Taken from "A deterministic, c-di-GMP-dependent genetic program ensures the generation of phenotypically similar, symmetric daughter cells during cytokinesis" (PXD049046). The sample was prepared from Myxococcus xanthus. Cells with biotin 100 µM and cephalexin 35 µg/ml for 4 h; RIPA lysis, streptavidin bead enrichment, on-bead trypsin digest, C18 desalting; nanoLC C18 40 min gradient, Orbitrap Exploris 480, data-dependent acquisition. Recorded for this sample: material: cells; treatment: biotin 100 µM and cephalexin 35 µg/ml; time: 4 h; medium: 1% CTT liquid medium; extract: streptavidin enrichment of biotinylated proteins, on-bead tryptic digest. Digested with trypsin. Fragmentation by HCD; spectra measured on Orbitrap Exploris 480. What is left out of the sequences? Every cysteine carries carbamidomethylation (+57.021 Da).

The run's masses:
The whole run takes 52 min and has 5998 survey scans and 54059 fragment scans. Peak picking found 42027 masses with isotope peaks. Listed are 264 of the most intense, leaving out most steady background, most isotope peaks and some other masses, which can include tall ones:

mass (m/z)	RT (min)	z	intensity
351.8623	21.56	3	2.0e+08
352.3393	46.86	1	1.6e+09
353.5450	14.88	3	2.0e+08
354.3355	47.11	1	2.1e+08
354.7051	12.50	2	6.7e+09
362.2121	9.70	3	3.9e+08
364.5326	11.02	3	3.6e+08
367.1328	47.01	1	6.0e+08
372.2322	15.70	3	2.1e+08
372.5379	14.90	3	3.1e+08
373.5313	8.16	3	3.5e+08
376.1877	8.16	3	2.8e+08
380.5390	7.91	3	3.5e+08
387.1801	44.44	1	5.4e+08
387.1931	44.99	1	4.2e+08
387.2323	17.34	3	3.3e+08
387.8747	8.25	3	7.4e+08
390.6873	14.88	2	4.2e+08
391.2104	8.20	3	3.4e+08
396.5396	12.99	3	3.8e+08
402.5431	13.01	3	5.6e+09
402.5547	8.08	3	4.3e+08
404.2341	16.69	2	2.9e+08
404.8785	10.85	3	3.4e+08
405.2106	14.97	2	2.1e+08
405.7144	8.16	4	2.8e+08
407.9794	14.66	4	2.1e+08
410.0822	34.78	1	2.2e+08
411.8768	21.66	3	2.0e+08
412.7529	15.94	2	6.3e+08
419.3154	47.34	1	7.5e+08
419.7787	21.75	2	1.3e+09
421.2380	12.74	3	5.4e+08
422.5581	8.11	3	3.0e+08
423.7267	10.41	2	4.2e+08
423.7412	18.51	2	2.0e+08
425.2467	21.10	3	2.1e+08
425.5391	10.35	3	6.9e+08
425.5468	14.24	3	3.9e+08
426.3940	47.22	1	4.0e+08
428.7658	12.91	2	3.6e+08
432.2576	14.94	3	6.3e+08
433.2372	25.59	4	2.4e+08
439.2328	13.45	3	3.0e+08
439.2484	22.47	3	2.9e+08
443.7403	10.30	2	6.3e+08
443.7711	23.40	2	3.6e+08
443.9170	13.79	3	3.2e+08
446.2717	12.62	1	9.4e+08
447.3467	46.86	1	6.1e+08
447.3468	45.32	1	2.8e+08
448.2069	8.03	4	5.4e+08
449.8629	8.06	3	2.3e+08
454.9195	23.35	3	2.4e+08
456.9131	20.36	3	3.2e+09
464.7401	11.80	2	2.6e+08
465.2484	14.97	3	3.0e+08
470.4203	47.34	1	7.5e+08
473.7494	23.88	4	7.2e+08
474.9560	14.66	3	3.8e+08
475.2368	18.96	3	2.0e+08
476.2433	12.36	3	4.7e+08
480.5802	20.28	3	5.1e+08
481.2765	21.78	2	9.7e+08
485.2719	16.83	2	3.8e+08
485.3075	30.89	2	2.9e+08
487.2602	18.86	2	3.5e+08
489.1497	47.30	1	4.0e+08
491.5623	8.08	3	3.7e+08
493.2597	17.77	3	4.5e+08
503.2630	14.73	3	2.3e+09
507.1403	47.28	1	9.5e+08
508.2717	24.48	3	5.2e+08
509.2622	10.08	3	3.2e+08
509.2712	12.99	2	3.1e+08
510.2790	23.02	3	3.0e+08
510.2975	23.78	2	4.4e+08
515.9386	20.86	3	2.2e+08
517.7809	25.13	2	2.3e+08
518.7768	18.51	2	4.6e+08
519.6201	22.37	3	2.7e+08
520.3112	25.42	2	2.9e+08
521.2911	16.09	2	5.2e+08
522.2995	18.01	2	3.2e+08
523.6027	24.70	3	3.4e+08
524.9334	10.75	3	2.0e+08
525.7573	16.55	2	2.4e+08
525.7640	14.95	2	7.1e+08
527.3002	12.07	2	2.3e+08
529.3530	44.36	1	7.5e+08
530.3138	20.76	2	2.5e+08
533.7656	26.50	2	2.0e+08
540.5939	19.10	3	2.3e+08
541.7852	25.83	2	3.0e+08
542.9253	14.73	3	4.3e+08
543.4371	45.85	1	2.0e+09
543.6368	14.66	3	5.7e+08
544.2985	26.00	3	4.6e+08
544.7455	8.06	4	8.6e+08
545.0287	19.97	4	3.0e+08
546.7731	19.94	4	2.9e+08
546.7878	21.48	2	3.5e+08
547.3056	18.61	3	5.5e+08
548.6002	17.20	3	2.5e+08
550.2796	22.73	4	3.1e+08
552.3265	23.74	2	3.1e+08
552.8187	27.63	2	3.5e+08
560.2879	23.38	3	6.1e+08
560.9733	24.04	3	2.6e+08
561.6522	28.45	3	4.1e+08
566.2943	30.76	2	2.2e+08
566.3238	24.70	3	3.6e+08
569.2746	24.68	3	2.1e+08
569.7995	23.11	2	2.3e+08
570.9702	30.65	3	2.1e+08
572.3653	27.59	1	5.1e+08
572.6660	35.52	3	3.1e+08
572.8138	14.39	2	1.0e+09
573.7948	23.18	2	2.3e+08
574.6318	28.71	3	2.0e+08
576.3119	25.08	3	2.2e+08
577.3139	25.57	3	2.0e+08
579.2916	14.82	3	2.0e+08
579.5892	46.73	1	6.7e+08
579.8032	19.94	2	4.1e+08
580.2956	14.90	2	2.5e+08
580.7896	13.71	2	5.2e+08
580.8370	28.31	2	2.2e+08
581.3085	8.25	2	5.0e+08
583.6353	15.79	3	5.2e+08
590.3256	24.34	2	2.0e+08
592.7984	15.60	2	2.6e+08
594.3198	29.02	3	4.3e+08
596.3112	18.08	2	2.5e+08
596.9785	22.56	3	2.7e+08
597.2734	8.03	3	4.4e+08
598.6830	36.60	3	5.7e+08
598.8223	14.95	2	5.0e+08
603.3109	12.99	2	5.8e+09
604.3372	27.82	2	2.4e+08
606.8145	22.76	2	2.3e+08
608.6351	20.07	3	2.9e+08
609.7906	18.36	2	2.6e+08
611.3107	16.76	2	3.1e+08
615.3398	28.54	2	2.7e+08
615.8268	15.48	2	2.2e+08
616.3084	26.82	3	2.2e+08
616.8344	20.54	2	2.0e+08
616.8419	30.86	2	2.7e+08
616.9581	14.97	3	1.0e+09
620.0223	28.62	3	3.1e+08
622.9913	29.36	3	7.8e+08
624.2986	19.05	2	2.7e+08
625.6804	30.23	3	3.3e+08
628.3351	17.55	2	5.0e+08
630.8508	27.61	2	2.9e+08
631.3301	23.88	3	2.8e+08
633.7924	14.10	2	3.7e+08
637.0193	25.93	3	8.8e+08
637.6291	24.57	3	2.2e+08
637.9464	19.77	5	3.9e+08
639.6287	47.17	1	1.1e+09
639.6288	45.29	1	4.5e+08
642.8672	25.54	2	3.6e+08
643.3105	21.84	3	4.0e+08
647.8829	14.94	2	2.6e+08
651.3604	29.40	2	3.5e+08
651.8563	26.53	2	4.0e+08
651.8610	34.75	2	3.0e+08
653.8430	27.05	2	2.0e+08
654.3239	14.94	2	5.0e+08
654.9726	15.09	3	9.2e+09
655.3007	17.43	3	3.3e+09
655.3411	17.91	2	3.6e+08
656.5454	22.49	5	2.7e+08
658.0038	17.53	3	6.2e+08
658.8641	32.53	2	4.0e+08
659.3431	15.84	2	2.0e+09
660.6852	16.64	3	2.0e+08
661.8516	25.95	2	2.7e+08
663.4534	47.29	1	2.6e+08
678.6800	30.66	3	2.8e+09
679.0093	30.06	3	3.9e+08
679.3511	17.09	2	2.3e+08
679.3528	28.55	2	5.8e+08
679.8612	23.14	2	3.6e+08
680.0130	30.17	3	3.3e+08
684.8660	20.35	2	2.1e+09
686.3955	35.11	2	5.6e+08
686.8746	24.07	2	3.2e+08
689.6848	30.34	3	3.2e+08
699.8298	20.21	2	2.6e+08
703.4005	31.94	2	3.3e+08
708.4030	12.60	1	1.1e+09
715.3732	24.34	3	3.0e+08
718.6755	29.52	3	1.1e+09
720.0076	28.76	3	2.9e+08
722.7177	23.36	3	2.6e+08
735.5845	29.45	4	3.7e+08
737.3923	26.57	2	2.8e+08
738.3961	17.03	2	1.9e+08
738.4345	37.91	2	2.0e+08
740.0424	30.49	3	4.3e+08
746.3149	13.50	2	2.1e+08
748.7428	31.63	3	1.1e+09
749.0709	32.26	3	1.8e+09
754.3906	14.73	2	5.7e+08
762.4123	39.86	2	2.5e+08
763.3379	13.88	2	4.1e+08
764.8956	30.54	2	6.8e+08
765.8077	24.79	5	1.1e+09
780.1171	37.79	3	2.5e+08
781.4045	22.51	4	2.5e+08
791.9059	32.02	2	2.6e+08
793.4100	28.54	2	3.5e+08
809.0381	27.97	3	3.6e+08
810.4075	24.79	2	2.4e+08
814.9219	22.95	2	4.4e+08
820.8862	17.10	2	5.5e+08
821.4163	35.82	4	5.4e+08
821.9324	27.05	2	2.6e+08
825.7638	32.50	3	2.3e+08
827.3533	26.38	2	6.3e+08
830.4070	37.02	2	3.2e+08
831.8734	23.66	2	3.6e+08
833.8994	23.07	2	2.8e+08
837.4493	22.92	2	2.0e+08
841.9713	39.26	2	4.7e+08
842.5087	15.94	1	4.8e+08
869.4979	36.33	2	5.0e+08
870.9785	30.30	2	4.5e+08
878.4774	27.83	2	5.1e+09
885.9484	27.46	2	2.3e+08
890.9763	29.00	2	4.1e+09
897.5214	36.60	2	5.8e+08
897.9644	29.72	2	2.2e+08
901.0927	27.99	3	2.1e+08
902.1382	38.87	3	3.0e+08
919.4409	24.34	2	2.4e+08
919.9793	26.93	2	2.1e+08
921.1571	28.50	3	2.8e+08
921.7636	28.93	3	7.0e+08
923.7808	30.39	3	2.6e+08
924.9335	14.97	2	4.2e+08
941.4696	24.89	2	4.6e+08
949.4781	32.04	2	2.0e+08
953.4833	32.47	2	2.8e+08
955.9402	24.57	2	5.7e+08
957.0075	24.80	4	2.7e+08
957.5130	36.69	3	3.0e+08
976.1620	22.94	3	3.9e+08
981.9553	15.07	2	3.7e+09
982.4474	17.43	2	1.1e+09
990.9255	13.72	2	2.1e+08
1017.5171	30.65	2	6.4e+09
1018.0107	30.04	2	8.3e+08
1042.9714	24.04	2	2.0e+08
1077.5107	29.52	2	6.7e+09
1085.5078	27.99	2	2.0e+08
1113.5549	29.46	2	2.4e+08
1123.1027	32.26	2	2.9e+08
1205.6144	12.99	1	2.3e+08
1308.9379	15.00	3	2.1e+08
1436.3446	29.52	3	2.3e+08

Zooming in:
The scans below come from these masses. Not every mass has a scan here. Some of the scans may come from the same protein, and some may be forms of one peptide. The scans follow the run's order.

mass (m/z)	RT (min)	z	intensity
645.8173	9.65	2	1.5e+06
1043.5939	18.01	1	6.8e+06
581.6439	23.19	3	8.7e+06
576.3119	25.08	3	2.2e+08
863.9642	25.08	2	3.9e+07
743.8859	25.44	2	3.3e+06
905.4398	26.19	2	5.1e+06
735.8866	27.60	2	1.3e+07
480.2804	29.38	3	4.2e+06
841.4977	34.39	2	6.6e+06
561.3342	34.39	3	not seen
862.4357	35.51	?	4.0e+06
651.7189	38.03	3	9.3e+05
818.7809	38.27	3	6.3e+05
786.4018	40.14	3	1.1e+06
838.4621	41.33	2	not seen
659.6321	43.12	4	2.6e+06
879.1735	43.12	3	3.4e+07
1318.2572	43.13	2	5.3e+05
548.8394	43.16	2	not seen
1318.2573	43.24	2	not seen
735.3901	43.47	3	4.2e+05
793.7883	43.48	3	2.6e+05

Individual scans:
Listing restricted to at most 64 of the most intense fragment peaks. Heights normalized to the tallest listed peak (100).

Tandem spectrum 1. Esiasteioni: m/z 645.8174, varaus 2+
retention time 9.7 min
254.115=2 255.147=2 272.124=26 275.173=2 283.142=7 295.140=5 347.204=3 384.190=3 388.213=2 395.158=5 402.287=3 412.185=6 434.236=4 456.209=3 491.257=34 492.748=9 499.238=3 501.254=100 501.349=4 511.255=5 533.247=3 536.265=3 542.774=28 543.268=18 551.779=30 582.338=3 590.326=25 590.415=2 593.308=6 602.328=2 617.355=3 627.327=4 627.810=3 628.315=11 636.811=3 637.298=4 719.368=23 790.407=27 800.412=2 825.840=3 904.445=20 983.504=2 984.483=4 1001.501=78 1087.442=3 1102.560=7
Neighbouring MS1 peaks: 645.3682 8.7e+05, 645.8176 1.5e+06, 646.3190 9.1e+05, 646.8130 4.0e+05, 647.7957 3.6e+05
Peptide matches:
  STTPNAEVGSATR, 99%
Identified fragments: 272.124 is b3-H2O, 283.142 is internal PNA, 347.204 is y3, 384.190 is internal TPNA, 412.185 is internal PNAE, 434.236 is y4, 491.257 is y5, 501.254 is y10 2+, 542.774 is y11-H2O 2+, 543.268 is y11-NH3 2+, 551.779 is y11 2+, 590.326 is y6, 636.811 is prec-H2O 2+, 637.298 is prec-NH3 2+, 719.368 is y7, 790.407 is y8, 904.445 is y9, 984.483 is y10-NH3, 1001.501 is y10

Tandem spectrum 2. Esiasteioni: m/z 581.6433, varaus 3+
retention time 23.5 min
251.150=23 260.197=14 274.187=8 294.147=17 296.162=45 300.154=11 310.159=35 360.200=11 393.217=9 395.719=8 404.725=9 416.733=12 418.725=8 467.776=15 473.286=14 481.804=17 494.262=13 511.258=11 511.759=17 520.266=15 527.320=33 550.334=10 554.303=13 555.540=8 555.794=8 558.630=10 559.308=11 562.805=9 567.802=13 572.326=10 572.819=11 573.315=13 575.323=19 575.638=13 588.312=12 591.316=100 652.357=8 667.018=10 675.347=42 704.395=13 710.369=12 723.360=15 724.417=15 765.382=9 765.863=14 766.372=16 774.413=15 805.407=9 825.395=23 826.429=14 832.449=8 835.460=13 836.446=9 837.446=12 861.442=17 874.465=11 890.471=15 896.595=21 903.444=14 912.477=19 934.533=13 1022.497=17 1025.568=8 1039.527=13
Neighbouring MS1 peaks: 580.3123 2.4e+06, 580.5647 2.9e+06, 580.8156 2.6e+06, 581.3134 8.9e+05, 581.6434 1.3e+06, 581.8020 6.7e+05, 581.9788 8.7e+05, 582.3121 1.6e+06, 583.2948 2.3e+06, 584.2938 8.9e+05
Peptide matches:
  QKK(+226.08)ELGELPTVM(+15.99)K, 50%
  QK(+226.08)KELGELPTVM(+15.99)K, 35%
Same sequence; the site is what is uncertain.
Identified fragments, assuming the first: 294.147 is y2, 296.162 is y5 2+, 300.154 is internal ELG, 393.217 is y3, 418.725 is b5-NH3 2+, 494.262 is y4, 511.258 is b7-H2O 2+, 511.759 is b7-NH3 2+, 520.266 is b7 2+, 527.320 is y5-CH4SO, 567.802 is b8-H2O 2+, 573.315 is y5-H2O, 575.638 is prec-H2O 3+, 591.316 is y5, 704.395 is y6, 723.360 is b4-NH3, 835.460 is b5-H2O, 836.446 is b5-NH3, 890.471 is y8, 1022.497 is b7-NH3, 1039.527 is b7

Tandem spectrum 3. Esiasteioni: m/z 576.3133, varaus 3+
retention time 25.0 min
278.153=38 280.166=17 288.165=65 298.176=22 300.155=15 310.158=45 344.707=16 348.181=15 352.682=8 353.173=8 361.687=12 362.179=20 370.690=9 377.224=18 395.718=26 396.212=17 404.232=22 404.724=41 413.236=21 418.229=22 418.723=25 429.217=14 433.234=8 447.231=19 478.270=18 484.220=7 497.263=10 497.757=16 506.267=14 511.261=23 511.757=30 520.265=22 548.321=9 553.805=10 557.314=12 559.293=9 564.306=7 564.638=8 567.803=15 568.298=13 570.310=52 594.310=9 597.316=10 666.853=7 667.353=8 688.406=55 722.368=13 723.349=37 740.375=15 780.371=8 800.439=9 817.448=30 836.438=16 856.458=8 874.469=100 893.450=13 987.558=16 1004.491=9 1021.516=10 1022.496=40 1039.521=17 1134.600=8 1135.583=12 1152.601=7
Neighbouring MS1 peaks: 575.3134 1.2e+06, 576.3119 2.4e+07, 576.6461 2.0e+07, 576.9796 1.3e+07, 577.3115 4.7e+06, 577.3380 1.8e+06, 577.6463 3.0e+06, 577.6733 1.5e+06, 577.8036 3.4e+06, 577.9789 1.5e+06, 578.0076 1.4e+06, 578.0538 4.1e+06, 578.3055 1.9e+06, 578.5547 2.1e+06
Peptide matches:
  QKK(+226.08)ELGELPTVMK, 55%
  QK(+226.08)KELGELPTVMK, 35%
Same sequence; the site is what is uncertain.
Identified fragments, assuming the first: 278.153 is y2, 280.166 is internal PTV-H2O, 288.165 is y5 2+, 298.176 is internal PTV, 300.155 is internal ELG, 344.707 is y6 2+, 361.687 is b4-H2O 2+, 362.179 is b4-NH3 2+, 370.690 is b4 2+, 377.224 is y3, 413.236 is internal LGEL, 418.229 is b5-H2O 2+, 418.723 is b5-NH3 2+, 429.217 is internal PTVM, 447.231 is b6-NH3 2+, 478.270 is y4, 484.220 is internal K(+226.08)E, 511.261 is b7-H2O 2+, 511.757 is b7-NH3 2+, 520.265 is b7 2+, 557.314 is y5-H2O, 567.803 is b8-H2O 2+, 568.298 is b8-NH3 2+, 570.310 is prec-H2O 3+, 594.310 is b3-NH3, 666.853 is b10-H2O 2+, 667.353 is b10-H2O 2+ isotope, 688.406 is y6, 722.368 is b4-H2O, 723.349 is b4-NH3, 740.375 is b4, 817.448 is y7, 836.438 is b5-NH3, 856.458 is y8-H2O, 874.469 is y8, 893.450 is b6-NH3, 987.558 is y9, 1021.516 is b7-H2O, 1022.496 is b7-NH3, 1039.521 is b7, 1134.600 is b8-H2O, 1135.583 is b8-NH3, 1152.601 is b8

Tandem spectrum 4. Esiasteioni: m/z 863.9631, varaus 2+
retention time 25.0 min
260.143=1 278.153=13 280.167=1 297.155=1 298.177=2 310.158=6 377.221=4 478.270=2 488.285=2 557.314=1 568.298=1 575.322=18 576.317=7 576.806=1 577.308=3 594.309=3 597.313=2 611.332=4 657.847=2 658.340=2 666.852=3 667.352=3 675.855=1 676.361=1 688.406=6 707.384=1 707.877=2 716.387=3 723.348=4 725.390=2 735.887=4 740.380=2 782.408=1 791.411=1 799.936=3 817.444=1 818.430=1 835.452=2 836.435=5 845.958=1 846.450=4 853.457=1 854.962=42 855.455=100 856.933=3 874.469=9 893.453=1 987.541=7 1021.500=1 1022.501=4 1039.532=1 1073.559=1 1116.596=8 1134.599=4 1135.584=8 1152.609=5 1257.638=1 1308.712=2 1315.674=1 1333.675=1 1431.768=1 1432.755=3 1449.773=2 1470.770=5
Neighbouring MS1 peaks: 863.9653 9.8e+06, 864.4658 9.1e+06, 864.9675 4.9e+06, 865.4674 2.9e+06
Peptide matches:
  QKK(+226.08)ELGELPTVMK, 90%
Identified fragments: 260.143 is y2-H2O, 278.153 is y2, 280.167 is internal PTV-H2O, 298.177 is internal PTV, 377.221 is y3, 478.270 is y4, 557.314 is y5-H2O, 568.298 is b8-NH3 2+, 575.322 is y5, 576.806 is b8 2+, 594.309 is b3-NH3, 611.332 is b3, 666.852 is b10-H2O 2+, 667.352 is b10-H2O 2+ isotope, 675.855 is b10 2+, 676.361 is b10 2+ isotope, 688.406 is y6, 716.387 is b11-H2O 2+, 723.348 is b4-NH3, 725.390 is b11 2+, 735.887 is y11 2+, 740.380 is b4, 799.936 is y12 2+, 817.444 is y7, 835.452 is b5-H2O, 836.435 is b5-NH3, 853.457 is b5, 854.962 is prec-H2O 2+, 855.455 is prec-NH3 2+, 874.469 is y8, 893.453 is b6-NH3, 1022.501 is b7-NH3, 1039.532 is b7, 1116.596 is y10, 1134.599 is b8-H2O, 1135.584 is b8-NH3, 1152.609 is b8, 1333.675 is b10-NH3, 1431.768 is b11-H2O, 1432.755 is b11-NH3, 1449.773 is b11, 1470.770 is y11

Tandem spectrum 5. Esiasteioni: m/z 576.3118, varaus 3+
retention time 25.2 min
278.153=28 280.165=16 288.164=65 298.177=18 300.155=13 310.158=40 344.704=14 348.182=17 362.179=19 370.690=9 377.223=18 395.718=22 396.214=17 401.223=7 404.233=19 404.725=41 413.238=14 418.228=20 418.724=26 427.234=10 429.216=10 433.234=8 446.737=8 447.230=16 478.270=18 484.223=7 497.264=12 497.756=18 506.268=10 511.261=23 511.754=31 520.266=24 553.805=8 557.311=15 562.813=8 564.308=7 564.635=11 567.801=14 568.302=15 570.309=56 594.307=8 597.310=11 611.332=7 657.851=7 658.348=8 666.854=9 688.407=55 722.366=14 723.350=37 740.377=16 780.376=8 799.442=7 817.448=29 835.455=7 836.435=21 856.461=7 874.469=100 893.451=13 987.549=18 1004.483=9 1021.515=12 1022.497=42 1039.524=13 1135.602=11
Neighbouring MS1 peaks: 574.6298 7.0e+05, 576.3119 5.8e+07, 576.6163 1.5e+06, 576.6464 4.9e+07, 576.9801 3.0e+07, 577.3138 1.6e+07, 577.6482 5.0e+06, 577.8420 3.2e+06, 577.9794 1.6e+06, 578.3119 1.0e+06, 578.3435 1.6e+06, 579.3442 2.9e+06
The same neutral mass as scan 4, at another charge and at about the same time. Shared peaks include scan 4's b4, b7, y2, y3, y4, y6, y7 and y8.
Peptide matches:
  QKK(+226.08)ELGELPTVMK, 60%
  QK(+226.08)KELGELPTVMK, 30%
Same sequence; the site is what is uncertain.
Identified fragments, assuming the first: 278.153 is y2, 280.165 is internal PTV-H2O, 288.164 is y5 2+, 298.177 is internal PTV, 300.155 is internal ELG, 344.704 is y6 2+, 362.179 is b4-NH3 2+, 370.690 is b4 2+, 377.223 is y3, 413.238 is internal LGEL, 418.228 is b5-H2O 2+, 418.724 is b5-NH3 2+, 427.234 is b5 2+, 429.216 is internal PTVM, 446.737 is b6-H2O 2+, 447.230 is b6-NH3 2+, 478.270 is y4, 484.223 is internal K(+226.08)E, 511.261 is b7-H2O 2+, 511.754 is b7-NH3 2+, 520.266 is b7 2+, 557.311 is y5-H2O, 567.801 is b8-H2O 2+, 568.302 is b8-H2O 2+ isotope, 570.309 is prec-H2O 3+, 594.307 is b3-NH3, 597.310 is internal K(+226.08)EL, 611.332 is b3, 666.854 is b10-H2O 2+, 688.407 is y6, 722.366 is b4-H2O, 723.350 is b4-NH3, 740.377 is b4, 799.442 is y7-H2O, 817.448 is y7, 835.455 is b5-H2O, 836.435 is b5-NH3, 856.461 is y8-H2O, 874.469 is y8, 893.451 is b6-NH3, 987.549 is y9, 1021.515 is b7-H2O, 1022.497 is b7-NH3, 1039.524 is b7

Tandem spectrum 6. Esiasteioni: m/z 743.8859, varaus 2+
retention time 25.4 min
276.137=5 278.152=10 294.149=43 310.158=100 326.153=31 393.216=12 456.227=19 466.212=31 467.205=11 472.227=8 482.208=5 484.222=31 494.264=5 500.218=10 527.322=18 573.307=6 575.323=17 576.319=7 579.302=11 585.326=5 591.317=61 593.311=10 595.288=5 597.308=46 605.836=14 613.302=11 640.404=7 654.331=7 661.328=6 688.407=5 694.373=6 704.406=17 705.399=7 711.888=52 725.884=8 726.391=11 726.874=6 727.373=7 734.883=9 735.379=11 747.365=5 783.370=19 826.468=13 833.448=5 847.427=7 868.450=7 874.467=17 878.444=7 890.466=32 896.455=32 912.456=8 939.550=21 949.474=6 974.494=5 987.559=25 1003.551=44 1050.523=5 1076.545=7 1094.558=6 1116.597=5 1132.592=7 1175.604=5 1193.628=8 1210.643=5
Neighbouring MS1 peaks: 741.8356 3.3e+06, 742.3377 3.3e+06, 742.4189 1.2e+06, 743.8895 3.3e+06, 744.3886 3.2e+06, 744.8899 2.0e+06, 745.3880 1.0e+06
Peptide matches:
  K(+226.08)ELGELPTVM(+15.99)K, 80%
Identified fragments: 276.137 is y2-H2O, 294.149 is y2, 393.216 is y3, 456.227 is a2, 466.212 is b2-H2O, 484.222 is b2, 494.264 is y4, 527.322 is y5-CH4SO, 573.307 is y5-H2O, 579.302 is b3-H2O, 591.317 is y5, 597.308 is b3, 640.404 is y6-CH4SO, 654.331 is b4, 704.406 is y6, 711.888 is prec-CH4SO 2+, 734.883 is prec-H2O 2+, 735.379 is prec-NH3 2+, 783.370 is b5, 826.468 is y8-CH4SO, 833.448 is y7, 878.444 is b6-H2O, 890.466 is y8, 896.455 is b6, 939.550 is y9-CH4SO, 1003.551 is y9, 1076.545 is b8-H2O, 1094.558 is b8, 1132.592 is y10, 1175.604 is b9-H2O, 1193.628 is b9

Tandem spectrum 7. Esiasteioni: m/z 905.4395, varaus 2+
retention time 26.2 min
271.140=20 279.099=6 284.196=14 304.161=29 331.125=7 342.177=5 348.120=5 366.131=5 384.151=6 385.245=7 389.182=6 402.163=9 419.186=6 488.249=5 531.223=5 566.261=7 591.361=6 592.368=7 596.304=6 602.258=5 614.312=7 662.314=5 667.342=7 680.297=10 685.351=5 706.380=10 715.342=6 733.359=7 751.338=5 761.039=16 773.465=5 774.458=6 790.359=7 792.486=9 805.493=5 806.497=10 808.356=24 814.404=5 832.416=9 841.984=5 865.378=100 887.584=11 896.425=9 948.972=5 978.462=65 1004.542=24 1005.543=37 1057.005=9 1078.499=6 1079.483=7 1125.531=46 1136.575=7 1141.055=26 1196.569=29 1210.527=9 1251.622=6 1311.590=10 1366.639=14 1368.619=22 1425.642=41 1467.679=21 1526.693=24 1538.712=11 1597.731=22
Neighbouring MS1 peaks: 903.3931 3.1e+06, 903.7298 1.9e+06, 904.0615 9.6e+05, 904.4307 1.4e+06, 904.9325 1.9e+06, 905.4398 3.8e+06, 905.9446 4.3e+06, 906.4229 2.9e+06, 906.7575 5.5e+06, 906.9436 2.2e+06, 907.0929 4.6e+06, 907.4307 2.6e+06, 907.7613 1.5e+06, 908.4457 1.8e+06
Peptide matches:
  VLATGGDAFLGGANFDER, 99%
Identified fragments: 284.196 is b3, 304.161 is y2, 331.125 is internal TGGD, 385.245 is b4, 402.163 is y3-NH3, 419.186 is y3, 566.261 is y4, 596.304 is b7-H2O, 614.312 is b7, 667.342 is b8-H2O, 680.297 is y5, 685.351 is b8, 751.338 is y6, 790.359 is y7-H2O, 808.356 is y7, 814.404 is b9-H2O, 832.416 is b9, 865.378 is y8, 896.425 is prec-H2O 2+, 978.462 is y9, 1125.531 is y10, 1196.569 is y11, 1311.590 is y12, 1368.619 is y13, 1425.642 is y14, 1526.693 is y15, 1597.731 is y16

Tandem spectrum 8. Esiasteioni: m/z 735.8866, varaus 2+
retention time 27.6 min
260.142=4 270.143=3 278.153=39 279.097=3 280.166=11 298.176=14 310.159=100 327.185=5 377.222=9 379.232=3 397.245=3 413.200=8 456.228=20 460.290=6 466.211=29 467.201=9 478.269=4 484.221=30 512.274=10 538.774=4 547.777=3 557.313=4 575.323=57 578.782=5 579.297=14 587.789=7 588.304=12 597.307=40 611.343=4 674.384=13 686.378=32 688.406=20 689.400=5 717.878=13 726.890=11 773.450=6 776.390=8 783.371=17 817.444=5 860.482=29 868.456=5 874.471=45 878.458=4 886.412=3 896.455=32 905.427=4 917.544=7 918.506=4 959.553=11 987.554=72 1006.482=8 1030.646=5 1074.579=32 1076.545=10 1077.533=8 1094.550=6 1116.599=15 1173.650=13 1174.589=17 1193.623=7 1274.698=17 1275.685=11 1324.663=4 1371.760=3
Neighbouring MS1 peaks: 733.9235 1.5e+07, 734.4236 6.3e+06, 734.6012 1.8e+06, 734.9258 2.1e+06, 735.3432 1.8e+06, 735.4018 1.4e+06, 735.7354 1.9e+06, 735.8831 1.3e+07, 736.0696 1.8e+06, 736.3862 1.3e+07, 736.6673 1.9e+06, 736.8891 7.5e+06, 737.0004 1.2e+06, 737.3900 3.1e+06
Compared with scan 4, the neutral mass is about 256.15 Da lighter. Shared peaks include scan 4's y2, y3, y4, y5, y6, y7, y8 and y10. Moved by the same mass, divided by the ion's charge: that scan's b4 to 484.221 (b2 here), b5 to 597.307 (b3 here), b7 to 783.371 (b5 here), b8 to 896.455 (b6 here), b10 2+ to 547.777 (b8 2+ here).
Peptide matches:
  K(+226.08)ELGELPTVMK, 90%
Identified fragments: 260.142 is y2-H2O, 278.153 is y2, 280.166 is internal PTV-H2O, 298.176 is internal PTV, 327.185 is a1, 377.222 is y3, 456.228 is a2, 466.211 is b2-H2O, 478.269 is y4, 484.221 is b2, 538.774 is b8-H2O 2+, 547.777 is b8 2+, 557.313 is y5-H2O, 575.323 is y5, 579.297 is b3-H2O, 588.304 is b9-H2O 2+, 597.307 is b3, 688.406 is y6, 726.890 is prec-H2O 2+, 783.371 is b5, 817.444 is y7, 868.456 is a6, 874.471 is y8, 896.455 is b6, 987.554 is y9, 1076.545 is b8-H2O, 1077.533 is b8-NH3, 1094.550 is b8, 1116.599 is y10, 1193.623 is b9, 1324.663 is b10

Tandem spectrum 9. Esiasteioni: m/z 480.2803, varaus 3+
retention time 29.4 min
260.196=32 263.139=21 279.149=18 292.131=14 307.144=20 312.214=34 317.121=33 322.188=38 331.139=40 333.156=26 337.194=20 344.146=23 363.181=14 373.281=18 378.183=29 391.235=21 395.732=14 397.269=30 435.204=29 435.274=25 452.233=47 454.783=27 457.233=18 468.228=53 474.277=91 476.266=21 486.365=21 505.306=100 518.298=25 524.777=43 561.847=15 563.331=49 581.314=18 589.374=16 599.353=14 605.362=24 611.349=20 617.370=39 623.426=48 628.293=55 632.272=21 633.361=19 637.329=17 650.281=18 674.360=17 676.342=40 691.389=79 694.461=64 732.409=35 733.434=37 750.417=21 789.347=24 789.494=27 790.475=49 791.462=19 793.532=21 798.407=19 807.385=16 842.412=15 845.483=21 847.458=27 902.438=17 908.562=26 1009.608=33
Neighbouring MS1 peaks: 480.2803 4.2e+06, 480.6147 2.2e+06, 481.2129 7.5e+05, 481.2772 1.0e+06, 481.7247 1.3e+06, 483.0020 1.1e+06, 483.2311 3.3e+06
Peptide matches:
  QTSLTDVAHLIIK, 99%
Identified fragments: 260.196 is y2, 312.214 is y5 2+, 322.188 is internal AHL, 373.281 is y3, 397.269 is y7 2+, 435.274 is internal AHLI, 454.783 is y8 2+, 468.228 is b9-H2O 2+, 474.277 is prec-H2O 3+, 486.365 is y4, 505.306 is y9 2+, 524.777 is b10-H2O 2+, 561.847 is y10 2+, 581.314 is b11-H2O 2+, 605.362 is y11 2+, 623.426 is y5, 628.293 is b6-H2O, 694.461 is y6, 793.532 is y7, 798.407 is b8-H2O, 908.562 is y8, 1009.608 is y9

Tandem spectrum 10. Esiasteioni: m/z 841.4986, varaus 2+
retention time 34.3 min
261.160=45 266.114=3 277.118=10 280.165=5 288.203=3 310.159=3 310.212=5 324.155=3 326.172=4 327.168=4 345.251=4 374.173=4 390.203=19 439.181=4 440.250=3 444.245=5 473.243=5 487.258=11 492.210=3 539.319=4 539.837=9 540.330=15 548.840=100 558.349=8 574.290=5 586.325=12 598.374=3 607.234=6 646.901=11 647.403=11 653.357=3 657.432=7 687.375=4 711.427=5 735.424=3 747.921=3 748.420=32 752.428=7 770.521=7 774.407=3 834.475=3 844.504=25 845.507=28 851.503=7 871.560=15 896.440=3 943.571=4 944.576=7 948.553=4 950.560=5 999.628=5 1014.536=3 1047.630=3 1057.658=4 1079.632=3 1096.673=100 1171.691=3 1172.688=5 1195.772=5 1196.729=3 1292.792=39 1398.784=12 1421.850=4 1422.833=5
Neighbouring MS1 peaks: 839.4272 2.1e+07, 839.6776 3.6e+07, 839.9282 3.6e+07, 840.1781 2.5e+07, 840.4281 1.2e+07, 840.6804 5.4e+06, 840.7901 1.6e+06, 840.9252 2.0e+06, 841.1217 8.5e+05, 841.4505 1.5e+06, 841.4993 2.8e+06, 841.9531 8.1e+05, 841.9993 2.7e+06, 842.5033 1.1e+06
Peptide matches:
  IFEPVPQTLVNVVVK, 99%
Identified fragments: 261.160 is b2, 277.118 is internal FE, 326.172 is internal EPV, 327.168 is internal PQT, 345.251 is y3, 374.173 is internal FEP, 390.203 is b3, 440.250 is internal PQTL, 473.243 is internal FEPV, 487.258 is b4, 539.319 is internal PQTLV, 539.837 is y10-H2O 2+, 540.330 is y10-NH3 2+, 548.840 is y10 2+, 586.325 is b5, 598.374 is y11 2+, 646.901 is y12 2+, 647.403 is y12 2+ isotope, 657.432 is y6, 711.427 is y13 2+, 770.521 is y7, 871.560 is y8, 999.628 is y9, 1079.632 is y10-NH3, 1096.673 is y10, 1292.792 is y12, 1421.850 is y13

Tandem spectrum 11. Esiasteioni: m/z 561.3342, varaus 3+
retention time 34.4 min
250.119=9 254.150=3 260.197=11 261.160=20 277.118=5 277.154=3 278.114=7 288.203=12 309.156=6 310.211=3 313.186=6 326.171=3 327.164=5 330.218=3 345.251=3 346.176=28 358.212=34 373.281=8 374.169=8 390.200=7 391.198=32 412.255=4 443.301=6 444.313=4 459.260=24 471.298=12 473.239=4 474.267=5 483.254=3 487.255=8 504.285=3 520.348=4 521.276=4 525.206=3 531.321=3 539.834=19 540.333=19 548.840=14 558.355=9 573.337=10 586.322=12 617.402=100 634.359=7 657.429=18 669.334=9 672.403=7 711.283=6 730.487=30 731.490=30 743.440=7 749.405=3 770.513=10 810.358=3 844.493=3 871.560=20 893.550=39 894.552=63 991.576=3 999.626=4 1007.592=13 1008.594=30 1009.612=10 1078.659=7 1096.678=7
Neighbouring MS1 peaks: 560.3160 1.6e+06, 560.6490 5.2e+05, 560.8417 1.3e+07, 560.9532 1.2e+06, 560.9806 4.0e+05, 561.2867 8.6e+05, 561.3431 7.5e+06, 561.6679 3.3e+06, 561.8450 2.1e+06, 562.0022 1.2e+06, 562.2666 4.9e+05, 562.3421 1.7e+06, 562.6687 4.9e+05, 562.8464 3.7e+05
The same neutral mass as scan 10, at another charge and at about the same time. The peaks in common include that scan's b5, y3, y6, y7, y8, y9, y10 and y10 2+.
Peptide matches:
  IFEPVPQTLVNVVVK, 99%
Identified fragments: 261.160 is b2, 309.156 is internal PQT-H2O, 313.186 is internal VNV, 326.171 is internal EPV, 327.164 is internal PQT, 345.251 is y3, 374.169 is internal FEP, 390.200 is b3, 412.255 is internal VNVV, 444.313 is y4, 459.260 is a4, 473.239 is internal FEPV, 487.255 is b4, 539.834 is y10-H2O 2+, 540.333 is y10-NH3 2+, 548.840 is y10 2+, 558.355 is y5, 586.322 is b5, 657.429 is y6, 770.513 is y7, 871.560 is y8, 999.626 is y9, 1078.659 is y10-H2O, 1096.678 is y10

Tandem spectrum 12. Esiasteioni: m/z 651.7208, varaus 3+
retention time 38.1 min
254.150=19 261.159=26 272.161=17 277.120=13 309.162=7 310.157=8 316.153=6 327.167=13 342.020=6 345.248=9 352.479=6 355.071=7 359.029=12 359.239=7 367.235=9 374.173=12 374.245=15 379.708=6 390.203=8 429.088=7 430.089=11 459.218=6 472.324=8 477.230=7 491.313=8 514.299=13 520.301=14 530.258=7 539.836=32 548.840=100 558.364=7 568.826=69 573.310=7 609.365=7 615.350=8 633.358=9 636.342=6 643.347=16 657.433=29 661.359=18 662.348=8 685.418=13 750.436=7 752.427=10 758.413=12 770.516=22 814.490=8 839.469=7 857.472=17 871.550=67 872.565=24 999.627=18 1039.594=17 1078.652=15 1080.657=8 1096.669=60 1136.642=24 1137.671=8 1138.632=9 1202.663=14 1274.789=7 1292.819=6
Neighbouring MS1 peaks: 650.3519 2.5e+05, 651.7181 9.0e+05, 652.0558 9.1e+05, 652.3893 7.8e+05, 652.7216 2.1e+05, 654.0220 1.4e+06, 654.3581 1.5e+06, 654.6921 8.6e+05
Compared with scan 10, this peptide measures about 271.16 Da heavier. Recurring here: scan 10's y3, y6, y7, y8, y9, y10, y10 2+ and y12. Shifted by that mass: that scan's b3 to 661.359 (b6 here), b4 to 758.413 (b7 here), b5 to 857.472 (b8 here).
Peptide matches:
  LASIFEPVPQTLVNVVVK, 99%
Identified fragments: 254.150 is b3-H2O, 261.159 is internal IF, 272.161 is b3, 277.120 is internal FE, 327.167 is internal PQT, 345.248 is y3, 367.235 is b4-H2O, 374.173 is internal FEP, 390.203 is internal IFE, 491.313 is y9-H2O 2+, 514.299 is b5-H2O, 539.836 is y10-H2O 2+, 548.840 is y10 2+, 558.364 is y5, 633.358 is a6, 643.347 is b6-H2O, 657.433 is y6, 661.359 is b6, 758.413 is b7, 770.516 is y7, 839.469 is b8-H2O, 857.472 is b8, 871.550 is y8, 999.627 is y9, 1078.652 is y10-H2O, 1096.669 is y10, 1274.789 is y12-H2O, 1292.819 is y12

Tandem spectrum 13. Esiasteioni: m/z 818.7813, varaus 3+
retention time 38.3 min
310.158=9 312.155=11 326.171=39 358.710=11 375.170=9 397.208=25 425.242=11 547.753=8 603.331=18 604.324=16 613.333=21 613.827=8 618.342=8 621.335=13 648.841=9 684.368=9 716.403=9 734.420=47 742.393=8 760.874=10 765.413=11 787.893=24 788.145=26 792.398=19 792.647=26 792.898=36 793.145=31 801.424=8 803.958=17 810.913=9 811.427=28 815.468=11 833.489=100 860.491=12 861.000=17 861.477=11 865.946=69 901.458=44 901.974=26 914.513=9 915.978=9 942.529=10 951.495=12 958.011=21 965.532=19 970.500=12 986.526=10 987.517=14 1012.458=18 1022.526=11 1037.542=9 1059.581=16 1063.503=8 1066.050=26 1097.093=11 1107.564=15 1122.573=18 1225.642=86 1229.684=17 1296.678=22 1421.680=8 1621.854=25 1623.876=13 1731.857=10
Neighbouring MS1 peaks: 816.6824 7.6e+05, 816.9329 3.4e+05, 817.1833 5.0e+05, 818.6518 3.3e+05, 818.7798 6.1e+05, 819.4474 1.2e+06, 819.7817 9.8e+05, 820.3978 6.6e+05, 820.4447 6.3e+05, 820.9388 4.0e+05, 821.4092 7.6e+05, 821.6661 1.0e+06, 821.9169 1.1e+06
Peptide matches:
  HVTPVSLVPEVAPYTVFVDGISK, 90%
Identified fragments: 326.171 is internal VPE, 358.710 is b7-H2O 2+, 397.208 is internal PEVA, 603.331 is b6-H2O, 604.324 is y11-H2O 2+, 613.333 is y11 2+, 618.342 is y6, 621.335 is b6, 648.841 is y12 2+, 716.403 is b7-H2O, 734.420 is b7, 765.413 is y7, 811.427 is y15 2+, 815.468 is b8-H2O, 833.489 is b8, 965.532 is y9, 1059.581 is b10, 1225.642 is y11, 1229.684 is b12, 1296.678 is y12, 1621.854 is y15

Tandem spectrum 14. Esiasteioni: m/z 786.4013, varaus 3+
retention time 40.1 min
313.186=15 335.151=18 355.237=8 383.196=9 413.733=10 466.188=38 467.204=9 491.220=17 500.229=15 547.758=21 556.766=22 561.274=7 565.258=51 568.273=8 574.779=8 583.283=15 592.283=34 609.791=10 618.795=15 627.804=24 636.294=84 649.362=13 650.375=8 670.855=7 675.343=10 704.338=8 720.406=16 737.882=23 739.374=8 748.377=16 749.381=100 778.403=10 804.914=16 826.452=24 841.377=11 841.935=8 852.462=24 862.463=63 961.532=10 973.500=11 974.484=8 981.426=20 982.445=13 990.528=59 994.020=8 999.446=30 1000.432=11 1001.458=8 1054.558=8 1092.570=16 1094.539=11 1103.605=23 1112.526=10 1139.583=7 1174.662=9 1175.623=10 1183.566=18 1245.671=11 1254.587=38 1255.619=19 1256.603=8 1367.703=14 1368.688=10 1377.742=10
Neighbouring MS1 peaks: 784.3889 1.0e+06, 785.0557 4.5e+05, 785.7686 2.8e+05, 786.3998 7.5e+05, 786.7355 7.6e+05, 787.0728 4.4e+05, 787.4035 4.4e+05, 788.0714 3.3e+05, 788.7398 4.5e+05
Peptide matches:
  LDHTTTGDGTLAALQLLAVMCR, 99%
Identified fragments: 313.186 is internal ALQ, 335.151 is y2, 355.237 is internal LQL, 466.188 is y3, 491.220 is b10-H2O 2+, 500.229 is b10 2+, 547.758 is b11-H2O 2+, 556.766 is b11 2+, 565.258 is y4, 568.273 is b5, 583.283 is b12-H2O 2+, 592.283 is b12 2+, 618.795 is b13-H2O 2+, 627.804 is b13 2+, 636.294 is y5, 675.343 is b14-H2O 2+, 739.374 is b15-H2O 2+, 748.377 is b15 2+, 749.381 is y6, 804.914 is b16 2+, 841.377 is b8, 852.462 is b17-H2O 2+, 862.463 is y7, 973.500 is y8-NH3, 981.426 is b10-H2O, 990.528 is y8, 999.446 is b10, 1103.605 is y9, 1112.526 is b11, 1174.662 is y10, 1183.566 is b12, 1245.671 is y11, 1254.587 is b13, 1367.703 is b14

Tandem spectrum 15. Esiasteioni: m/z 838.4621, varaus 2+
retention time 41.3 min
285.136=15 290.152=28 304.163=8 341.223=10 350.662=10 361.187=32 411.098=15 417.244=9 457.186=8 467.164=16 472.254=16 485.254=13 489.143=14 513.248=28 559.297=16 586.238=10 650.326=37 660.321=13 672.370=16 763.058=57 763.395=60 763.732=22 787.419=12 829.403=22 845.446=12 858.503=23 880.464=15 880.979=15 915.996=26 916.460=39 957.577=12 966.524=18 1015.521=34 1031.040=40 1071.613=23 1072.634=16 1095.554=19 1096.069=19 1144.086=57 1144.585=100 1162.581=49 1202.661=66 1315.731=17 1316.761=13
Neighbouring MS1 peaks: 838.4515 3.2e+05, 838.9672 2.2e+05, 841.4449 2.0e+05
Peptide matches:
  AFAAIMNVSQLLLER, 99%
Identified fragments: 290.152 is b3, 304.163 is y2, 361.187 is b4, 417.244 is y3, 858.503 is y7, 957.577 is y8, 1015.521 is b10-H2O, 1071.613 is y9, 1202.661 is y10, 1315.731 is y11

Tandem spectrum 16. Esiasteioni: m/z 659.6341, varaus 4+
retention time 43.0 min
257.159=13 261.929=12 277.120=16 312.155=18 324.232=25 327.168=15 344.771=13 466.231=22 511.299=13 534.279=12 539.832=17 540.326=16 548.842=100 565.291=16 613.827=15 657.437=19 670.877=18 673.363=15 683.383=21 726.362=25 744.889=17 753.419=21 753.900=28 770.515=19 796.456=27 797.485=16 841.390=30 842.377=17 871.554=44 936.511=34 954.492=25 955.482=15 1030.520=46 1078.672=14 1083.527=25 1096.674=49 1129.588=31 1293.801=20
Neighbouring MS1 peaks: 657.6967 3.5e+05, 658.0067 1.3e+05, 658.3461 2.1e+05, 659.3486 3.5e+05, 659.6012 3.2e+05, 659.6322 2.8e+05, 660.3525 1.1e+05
Against scan 12, this peptide measures about 682.37 Da heavier. Recurring here: that scan's y6, y7, y8, y10 and y10 2+.
Peptide matches:
  AGKPLSELASIFEPVPQTLVNVVVK, 90%
Identified fragments: 257.159 is b3, 277.120 is internal FE, 327.168 is internal PQT, 539.832 is y10-H2O 2+, 540.326 is y10-NH3 2+, 548.842 is y10 2+, 657.437 is y6, 683.383 is b7, 770.515 is y7, 796.456 is b8, 871.554 is y8, 936.511 is b10-H2O, 1078.672 is y10-H2O, 1096.674 is y10

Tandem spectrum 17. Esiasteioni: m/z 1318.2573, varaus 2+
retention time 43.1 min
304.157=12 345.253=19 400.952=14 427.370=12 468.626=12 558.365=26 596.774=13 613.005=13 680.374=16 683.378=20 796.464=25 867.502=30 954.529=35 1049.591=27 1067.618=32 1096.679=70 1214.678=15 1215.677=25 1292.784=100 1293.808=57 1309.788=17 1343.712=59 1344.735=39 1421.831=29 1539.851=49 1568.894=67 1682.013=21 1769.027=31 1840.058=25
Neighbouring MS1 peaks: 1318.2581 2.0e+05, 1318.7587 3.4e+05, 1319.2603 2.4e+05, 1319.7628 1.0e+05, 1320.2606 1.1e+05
Same neutral mass as scan 16, in a different charge state and at about the same time. Recurring here: scan 16's b7, b8 and y10.
Peptide matches:
  AGKPLSELASIFEPVPQTLVNVVVK, 90%
Identified fragments: 345.253 is y3, 558.365 is y5, 683.378 is b7, 796.464 is b8, 867.502 is b9, 954.529 is b10, 1049.591 is b11-H2O, 1067.618 is b11, 1096.679 is y10, 1214.678 is b12, 1292.784 is y12, 1343.712 is b13, 1421.831 is y13, 1539.851 is b15, 1568.894 is y14, 1682.013 is y15, 1769.027 is y16, 1840.058 is y17

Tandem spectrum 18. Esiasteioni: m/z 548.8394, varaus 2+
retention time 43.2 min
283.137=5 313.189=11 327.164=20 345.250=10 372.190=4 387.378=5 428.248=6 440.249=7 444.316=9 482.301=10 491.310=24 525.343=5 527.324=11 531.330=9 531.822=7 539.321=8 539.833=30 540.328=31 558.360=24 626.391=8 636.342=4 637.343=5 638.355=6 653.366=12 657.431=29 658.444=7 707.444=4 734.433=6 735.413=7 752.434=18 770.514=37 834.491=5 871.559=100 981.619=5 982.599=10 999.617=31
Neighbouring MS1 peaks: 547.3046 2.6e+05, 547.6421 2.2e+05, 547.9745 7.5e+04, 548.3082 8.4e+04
Against scan 11, this peptide measures about 585.32 Da lighter. The peaks in common include that scan's y3, y4, y5, y6, y7, y8 and y9.
Peptide matches:
  PQTLVNVVVK, 99%
Identified fragments: 313.189 is internal VNV, 327.164 is b3, 345.250 is y3, 428.248 is internal TLVN, 440.249 is b4, 444.316 is y4, 491.310 is y9-H2O 2+, 539.321 is b5, 539.833 is prec-H2O 2+, 540.328 is prec-NH3 2+, 558.360 is y5, 636.342 is b6-NH3, 653.366 is b6, 657.431 is y6, 735.413 is b7-NH3, 752.434 is b7, 770.514 is y7, 871.559 is y8, 981.619 is y9-H2O, 982.599 is y9-NH3, 999.617 is y9

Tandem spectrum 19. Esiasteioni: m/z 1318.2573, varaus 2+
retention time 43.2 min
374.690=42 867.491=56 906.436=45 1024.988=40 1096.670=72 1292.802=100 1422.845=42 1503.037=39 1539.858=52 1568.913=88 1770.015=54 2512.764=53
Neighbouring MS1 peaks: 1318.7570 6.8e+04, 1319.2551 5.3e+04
Same precursor as scan 17 and at about the same time. Shared peaks include scan 17's b9, b15, y10, y12 and y14.
Peptide matches:
  AGKPLSELASIFEPVPQTLVNVVVK, 60%
Identified fragments: 867.491 is b9, 1096.670 is y10, 1292.802 is y12, 1539.858 is b15, 1568.913 is y14

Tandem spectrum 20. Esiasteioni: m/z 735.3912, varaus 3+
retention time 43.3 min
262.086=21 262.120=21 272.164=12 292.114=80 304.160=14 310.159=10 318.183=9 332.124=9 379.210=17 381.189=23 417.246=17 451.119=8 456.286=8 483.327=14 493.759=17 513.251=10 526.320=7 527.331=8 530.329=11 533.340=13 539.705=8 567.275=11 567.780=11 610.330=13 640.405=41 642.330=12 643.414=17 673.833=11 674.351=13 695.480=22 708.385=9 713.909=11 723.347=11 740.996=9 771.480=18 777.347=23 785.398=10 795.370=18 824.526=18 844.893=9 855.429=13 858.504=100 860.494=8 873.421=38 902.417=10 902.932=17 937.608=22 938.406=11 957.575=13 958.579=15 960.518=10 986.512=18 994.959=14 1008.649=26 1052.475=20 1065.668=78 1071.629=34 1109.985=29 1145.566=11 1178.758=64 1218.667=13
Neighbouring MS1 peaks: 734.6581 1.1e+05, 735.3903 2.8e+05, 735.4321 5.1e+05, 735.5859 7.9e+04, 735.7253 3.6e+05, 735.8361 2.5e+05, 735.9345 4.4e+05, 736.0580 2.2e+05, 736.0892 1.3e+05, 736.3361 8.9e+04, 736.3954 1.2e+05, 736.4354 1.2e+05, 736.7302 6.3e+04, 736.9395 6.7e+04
Against scan 15, this peptide measures about 528.24 Da heavier. The peaks in common include scan 15's y2, y3, y7, y8 and y9.
Peptide matches:
  ASK(+226.08)AFAAIM(+15.99)NVSQLLLER, 80%
Identified fragments: 304.160 is y2, 417.246 is y3, 493.759 is b8 2+, 513.251 is b3, 530.329 is y4, 567.275 is b9 2+, 567.780 is b9 2+ isotope, 643.414 is y5, 673.833 is b11 2+, 771.480 is y6, 855.429 is b7-H2O, 858.504 is y7, 873.421 is b7, 957.575 is y8, 958.579 is y8 isotope, 986.512 is b8, 1071.629 is y9, 1218.667 is y10

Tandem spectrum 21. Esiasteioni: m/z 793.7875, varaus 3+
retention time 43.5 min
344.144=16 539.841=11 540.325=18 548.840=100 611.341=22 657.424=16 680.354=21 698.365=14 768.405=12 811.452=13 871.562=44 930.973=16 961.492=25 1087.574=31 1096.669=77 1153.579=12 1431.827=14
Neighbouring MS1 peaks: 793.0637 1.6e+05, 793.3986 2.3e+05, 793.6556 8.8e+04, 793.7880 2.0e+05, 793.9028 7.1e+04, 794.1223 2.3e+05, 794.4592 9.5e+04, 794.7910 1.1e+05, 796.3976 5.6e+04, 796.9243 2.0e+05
Compared with scan 17, the neutral mass is about 256.16 Da lighter. The peaks in common include that scan's y10. Shifted by that mass: that scan's b9 to 611.341 (b6 here), b10 to 698.365 (b7 here), b11 to 811.452 (b8 here), b13 to 1087.574 (b10 here).
Peptide matches:
  PLSELASIFEPVPQTLVNVVVK, 90%
Identified fragments: 539.841 is y10-H2O 2+, 540.325 is y10-NH3 2+, 548.840 is y10 2+, 611.341 is b6, 657.424 is y6, 680.354 is b7-H2O, 698.365 is b7, 811.452 is b8, 871.562 is y8, 1087.574 is b10, 1096.669 is y10

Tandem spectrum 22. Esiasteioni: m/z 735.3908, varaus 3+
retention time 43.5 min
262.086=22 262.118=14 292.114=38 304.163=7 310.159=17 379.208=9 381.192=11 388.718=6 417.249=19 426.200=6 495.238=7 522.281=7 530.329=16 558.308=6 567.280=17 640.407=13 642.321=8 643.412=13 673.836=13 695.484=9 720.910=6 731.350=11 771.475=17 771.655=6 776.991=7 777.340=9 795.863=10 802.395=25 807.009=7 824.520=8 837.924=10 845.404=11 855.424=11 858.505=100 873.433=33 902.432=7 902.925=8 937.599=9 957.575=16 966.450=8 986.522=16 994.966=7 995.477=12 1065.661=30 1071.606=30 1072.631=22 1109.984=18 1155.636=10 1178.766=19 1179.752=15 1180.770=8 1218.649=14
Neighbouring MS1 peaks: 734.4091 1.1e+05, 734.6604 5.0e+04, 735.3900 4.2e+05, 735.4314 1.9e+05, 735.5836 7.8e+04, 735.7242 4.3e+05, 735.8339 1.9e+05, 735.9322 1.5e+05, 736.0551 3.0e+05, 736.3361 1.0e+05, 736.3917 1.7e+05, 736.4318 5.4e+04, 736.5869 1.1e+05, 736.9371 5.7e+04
Compared with scan 15, this peptide measures about 528.24 Da heavier. The peaks in common include that scan's y2, y3, y7, y8 and y9.
Peptide matches:
  ASK(+226.08)AFAAIM(+15.99)NVSQLLLER, 85%
Identified fragments: 262.086 is internal M(+15.99)N, 304.163 is y2, 417.249 is y3, 495.238 is b3-H2O, 530.329 is y4, 567.280 is b9 2+, 643.412 is y5, 673.836 is b11 2+, 731.350 is b5, 771.475 is y6, 802.395 is b6, 837.924 is b14 2+, 855.424 is b7-H2O, 858.505 is y7, 873.433 is b7, 957.575 is y8, 986.522 is b8, 1071.606 is y9, 1218.649 is y10

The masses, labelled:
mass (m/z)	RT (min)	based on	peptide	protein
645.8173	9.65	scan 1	STTPNAEVGSATR	Penicillin acylase family protein (Q1D8A6)
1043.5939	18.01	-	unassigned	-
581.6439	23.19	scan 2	QKK(+226.08)ELGELPTVM(+15.99)K (site uncertain)	glmM
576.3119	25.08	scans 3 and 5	QKK(+226.08)ELGELPTVMK (site uncertain)	glmM
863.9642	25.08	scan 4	QKK(+226.08)ELGELPTVMK	glmM
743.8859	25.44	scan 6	K(+226.08)ELGELPTVM(+15.99)K (uncertain)	glmM, if the peptide is right
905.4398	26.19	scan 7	VLATGGDAFLGGANFDER	DnaK family protein (Q1D211)
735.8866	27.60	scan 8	K(+226.08)ELGELPTVMK	glmM
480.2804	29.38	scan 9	QTSLTDVAHLIIK	DnaK family protein (Q1D211)
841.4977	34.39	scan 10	IFEPVPQTLVNVVVK	glmM
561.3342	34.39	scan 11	IFEPVPQTLVNVVVK	glmM
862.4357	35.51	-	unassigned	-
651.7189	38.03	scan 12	LASIFEPVPQTLVNVVVK	glmM
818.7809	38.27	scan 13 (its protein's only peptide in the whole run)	HVTPVSLVPEVAPYTVFVDGISK	Aminotransferase (A0AAE6KQ99) (rests on one peptide)
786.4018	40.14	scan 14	LDHTTTGDGTLAALQLLAVMCR	glmM
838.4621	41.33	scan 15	AFAAIMNVSQLLLER	GAF domain-containing protein (A0A7Y4ILZ2)
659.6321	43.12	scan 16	AGKPLSELASIFEPVPQTLVNVVVK	glmM
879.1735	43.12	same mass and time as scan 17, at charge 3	AGKPLSELASIFEPVPQTLVNVVVK	glmM
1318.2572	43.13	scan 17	AGKPLSELASIFEPVPQTLVNVVVK	glmM
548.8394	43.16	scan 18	PQTLVNVVVK	glmM
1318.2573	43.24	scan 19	AGKPLSELASIFEPVPQTLVNVVVK (uncertain)	glmM, if the peptide is right
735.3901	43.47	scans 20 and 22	ASK(+226.08)AFAAIM(+15.99)NVSQLLLER	GAF domain-containing protein (A0A7Y4ILZ2)
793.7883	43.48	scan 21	PLSELASIFEPVPQTLVNVVVK	glmM

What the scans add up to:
- Scans 2, 3, 4, 5, 8, 10, 11, 12, 14, 16, 17, 18 and 21: 8 peptides of Phosphoglucosamine mutase (glmM, Q1D498). These scans cover residues 344-403 of its 458 residues. Scans 6 and 19 may belong here too.
- Scans 7 and 9: 2 peptides of DnaK family protein (MXAN_5159, Q1D211). These scans cover residues 112-124 and 216-233 of its 504 residues.
- Scans 15 and 22: 2 peptides of GAF domain-containing protein (HNV28_24975, A0A7Y4ILZ2). These scans cover residues 2-19 of its 195 residues. Scan 20 may belong here too.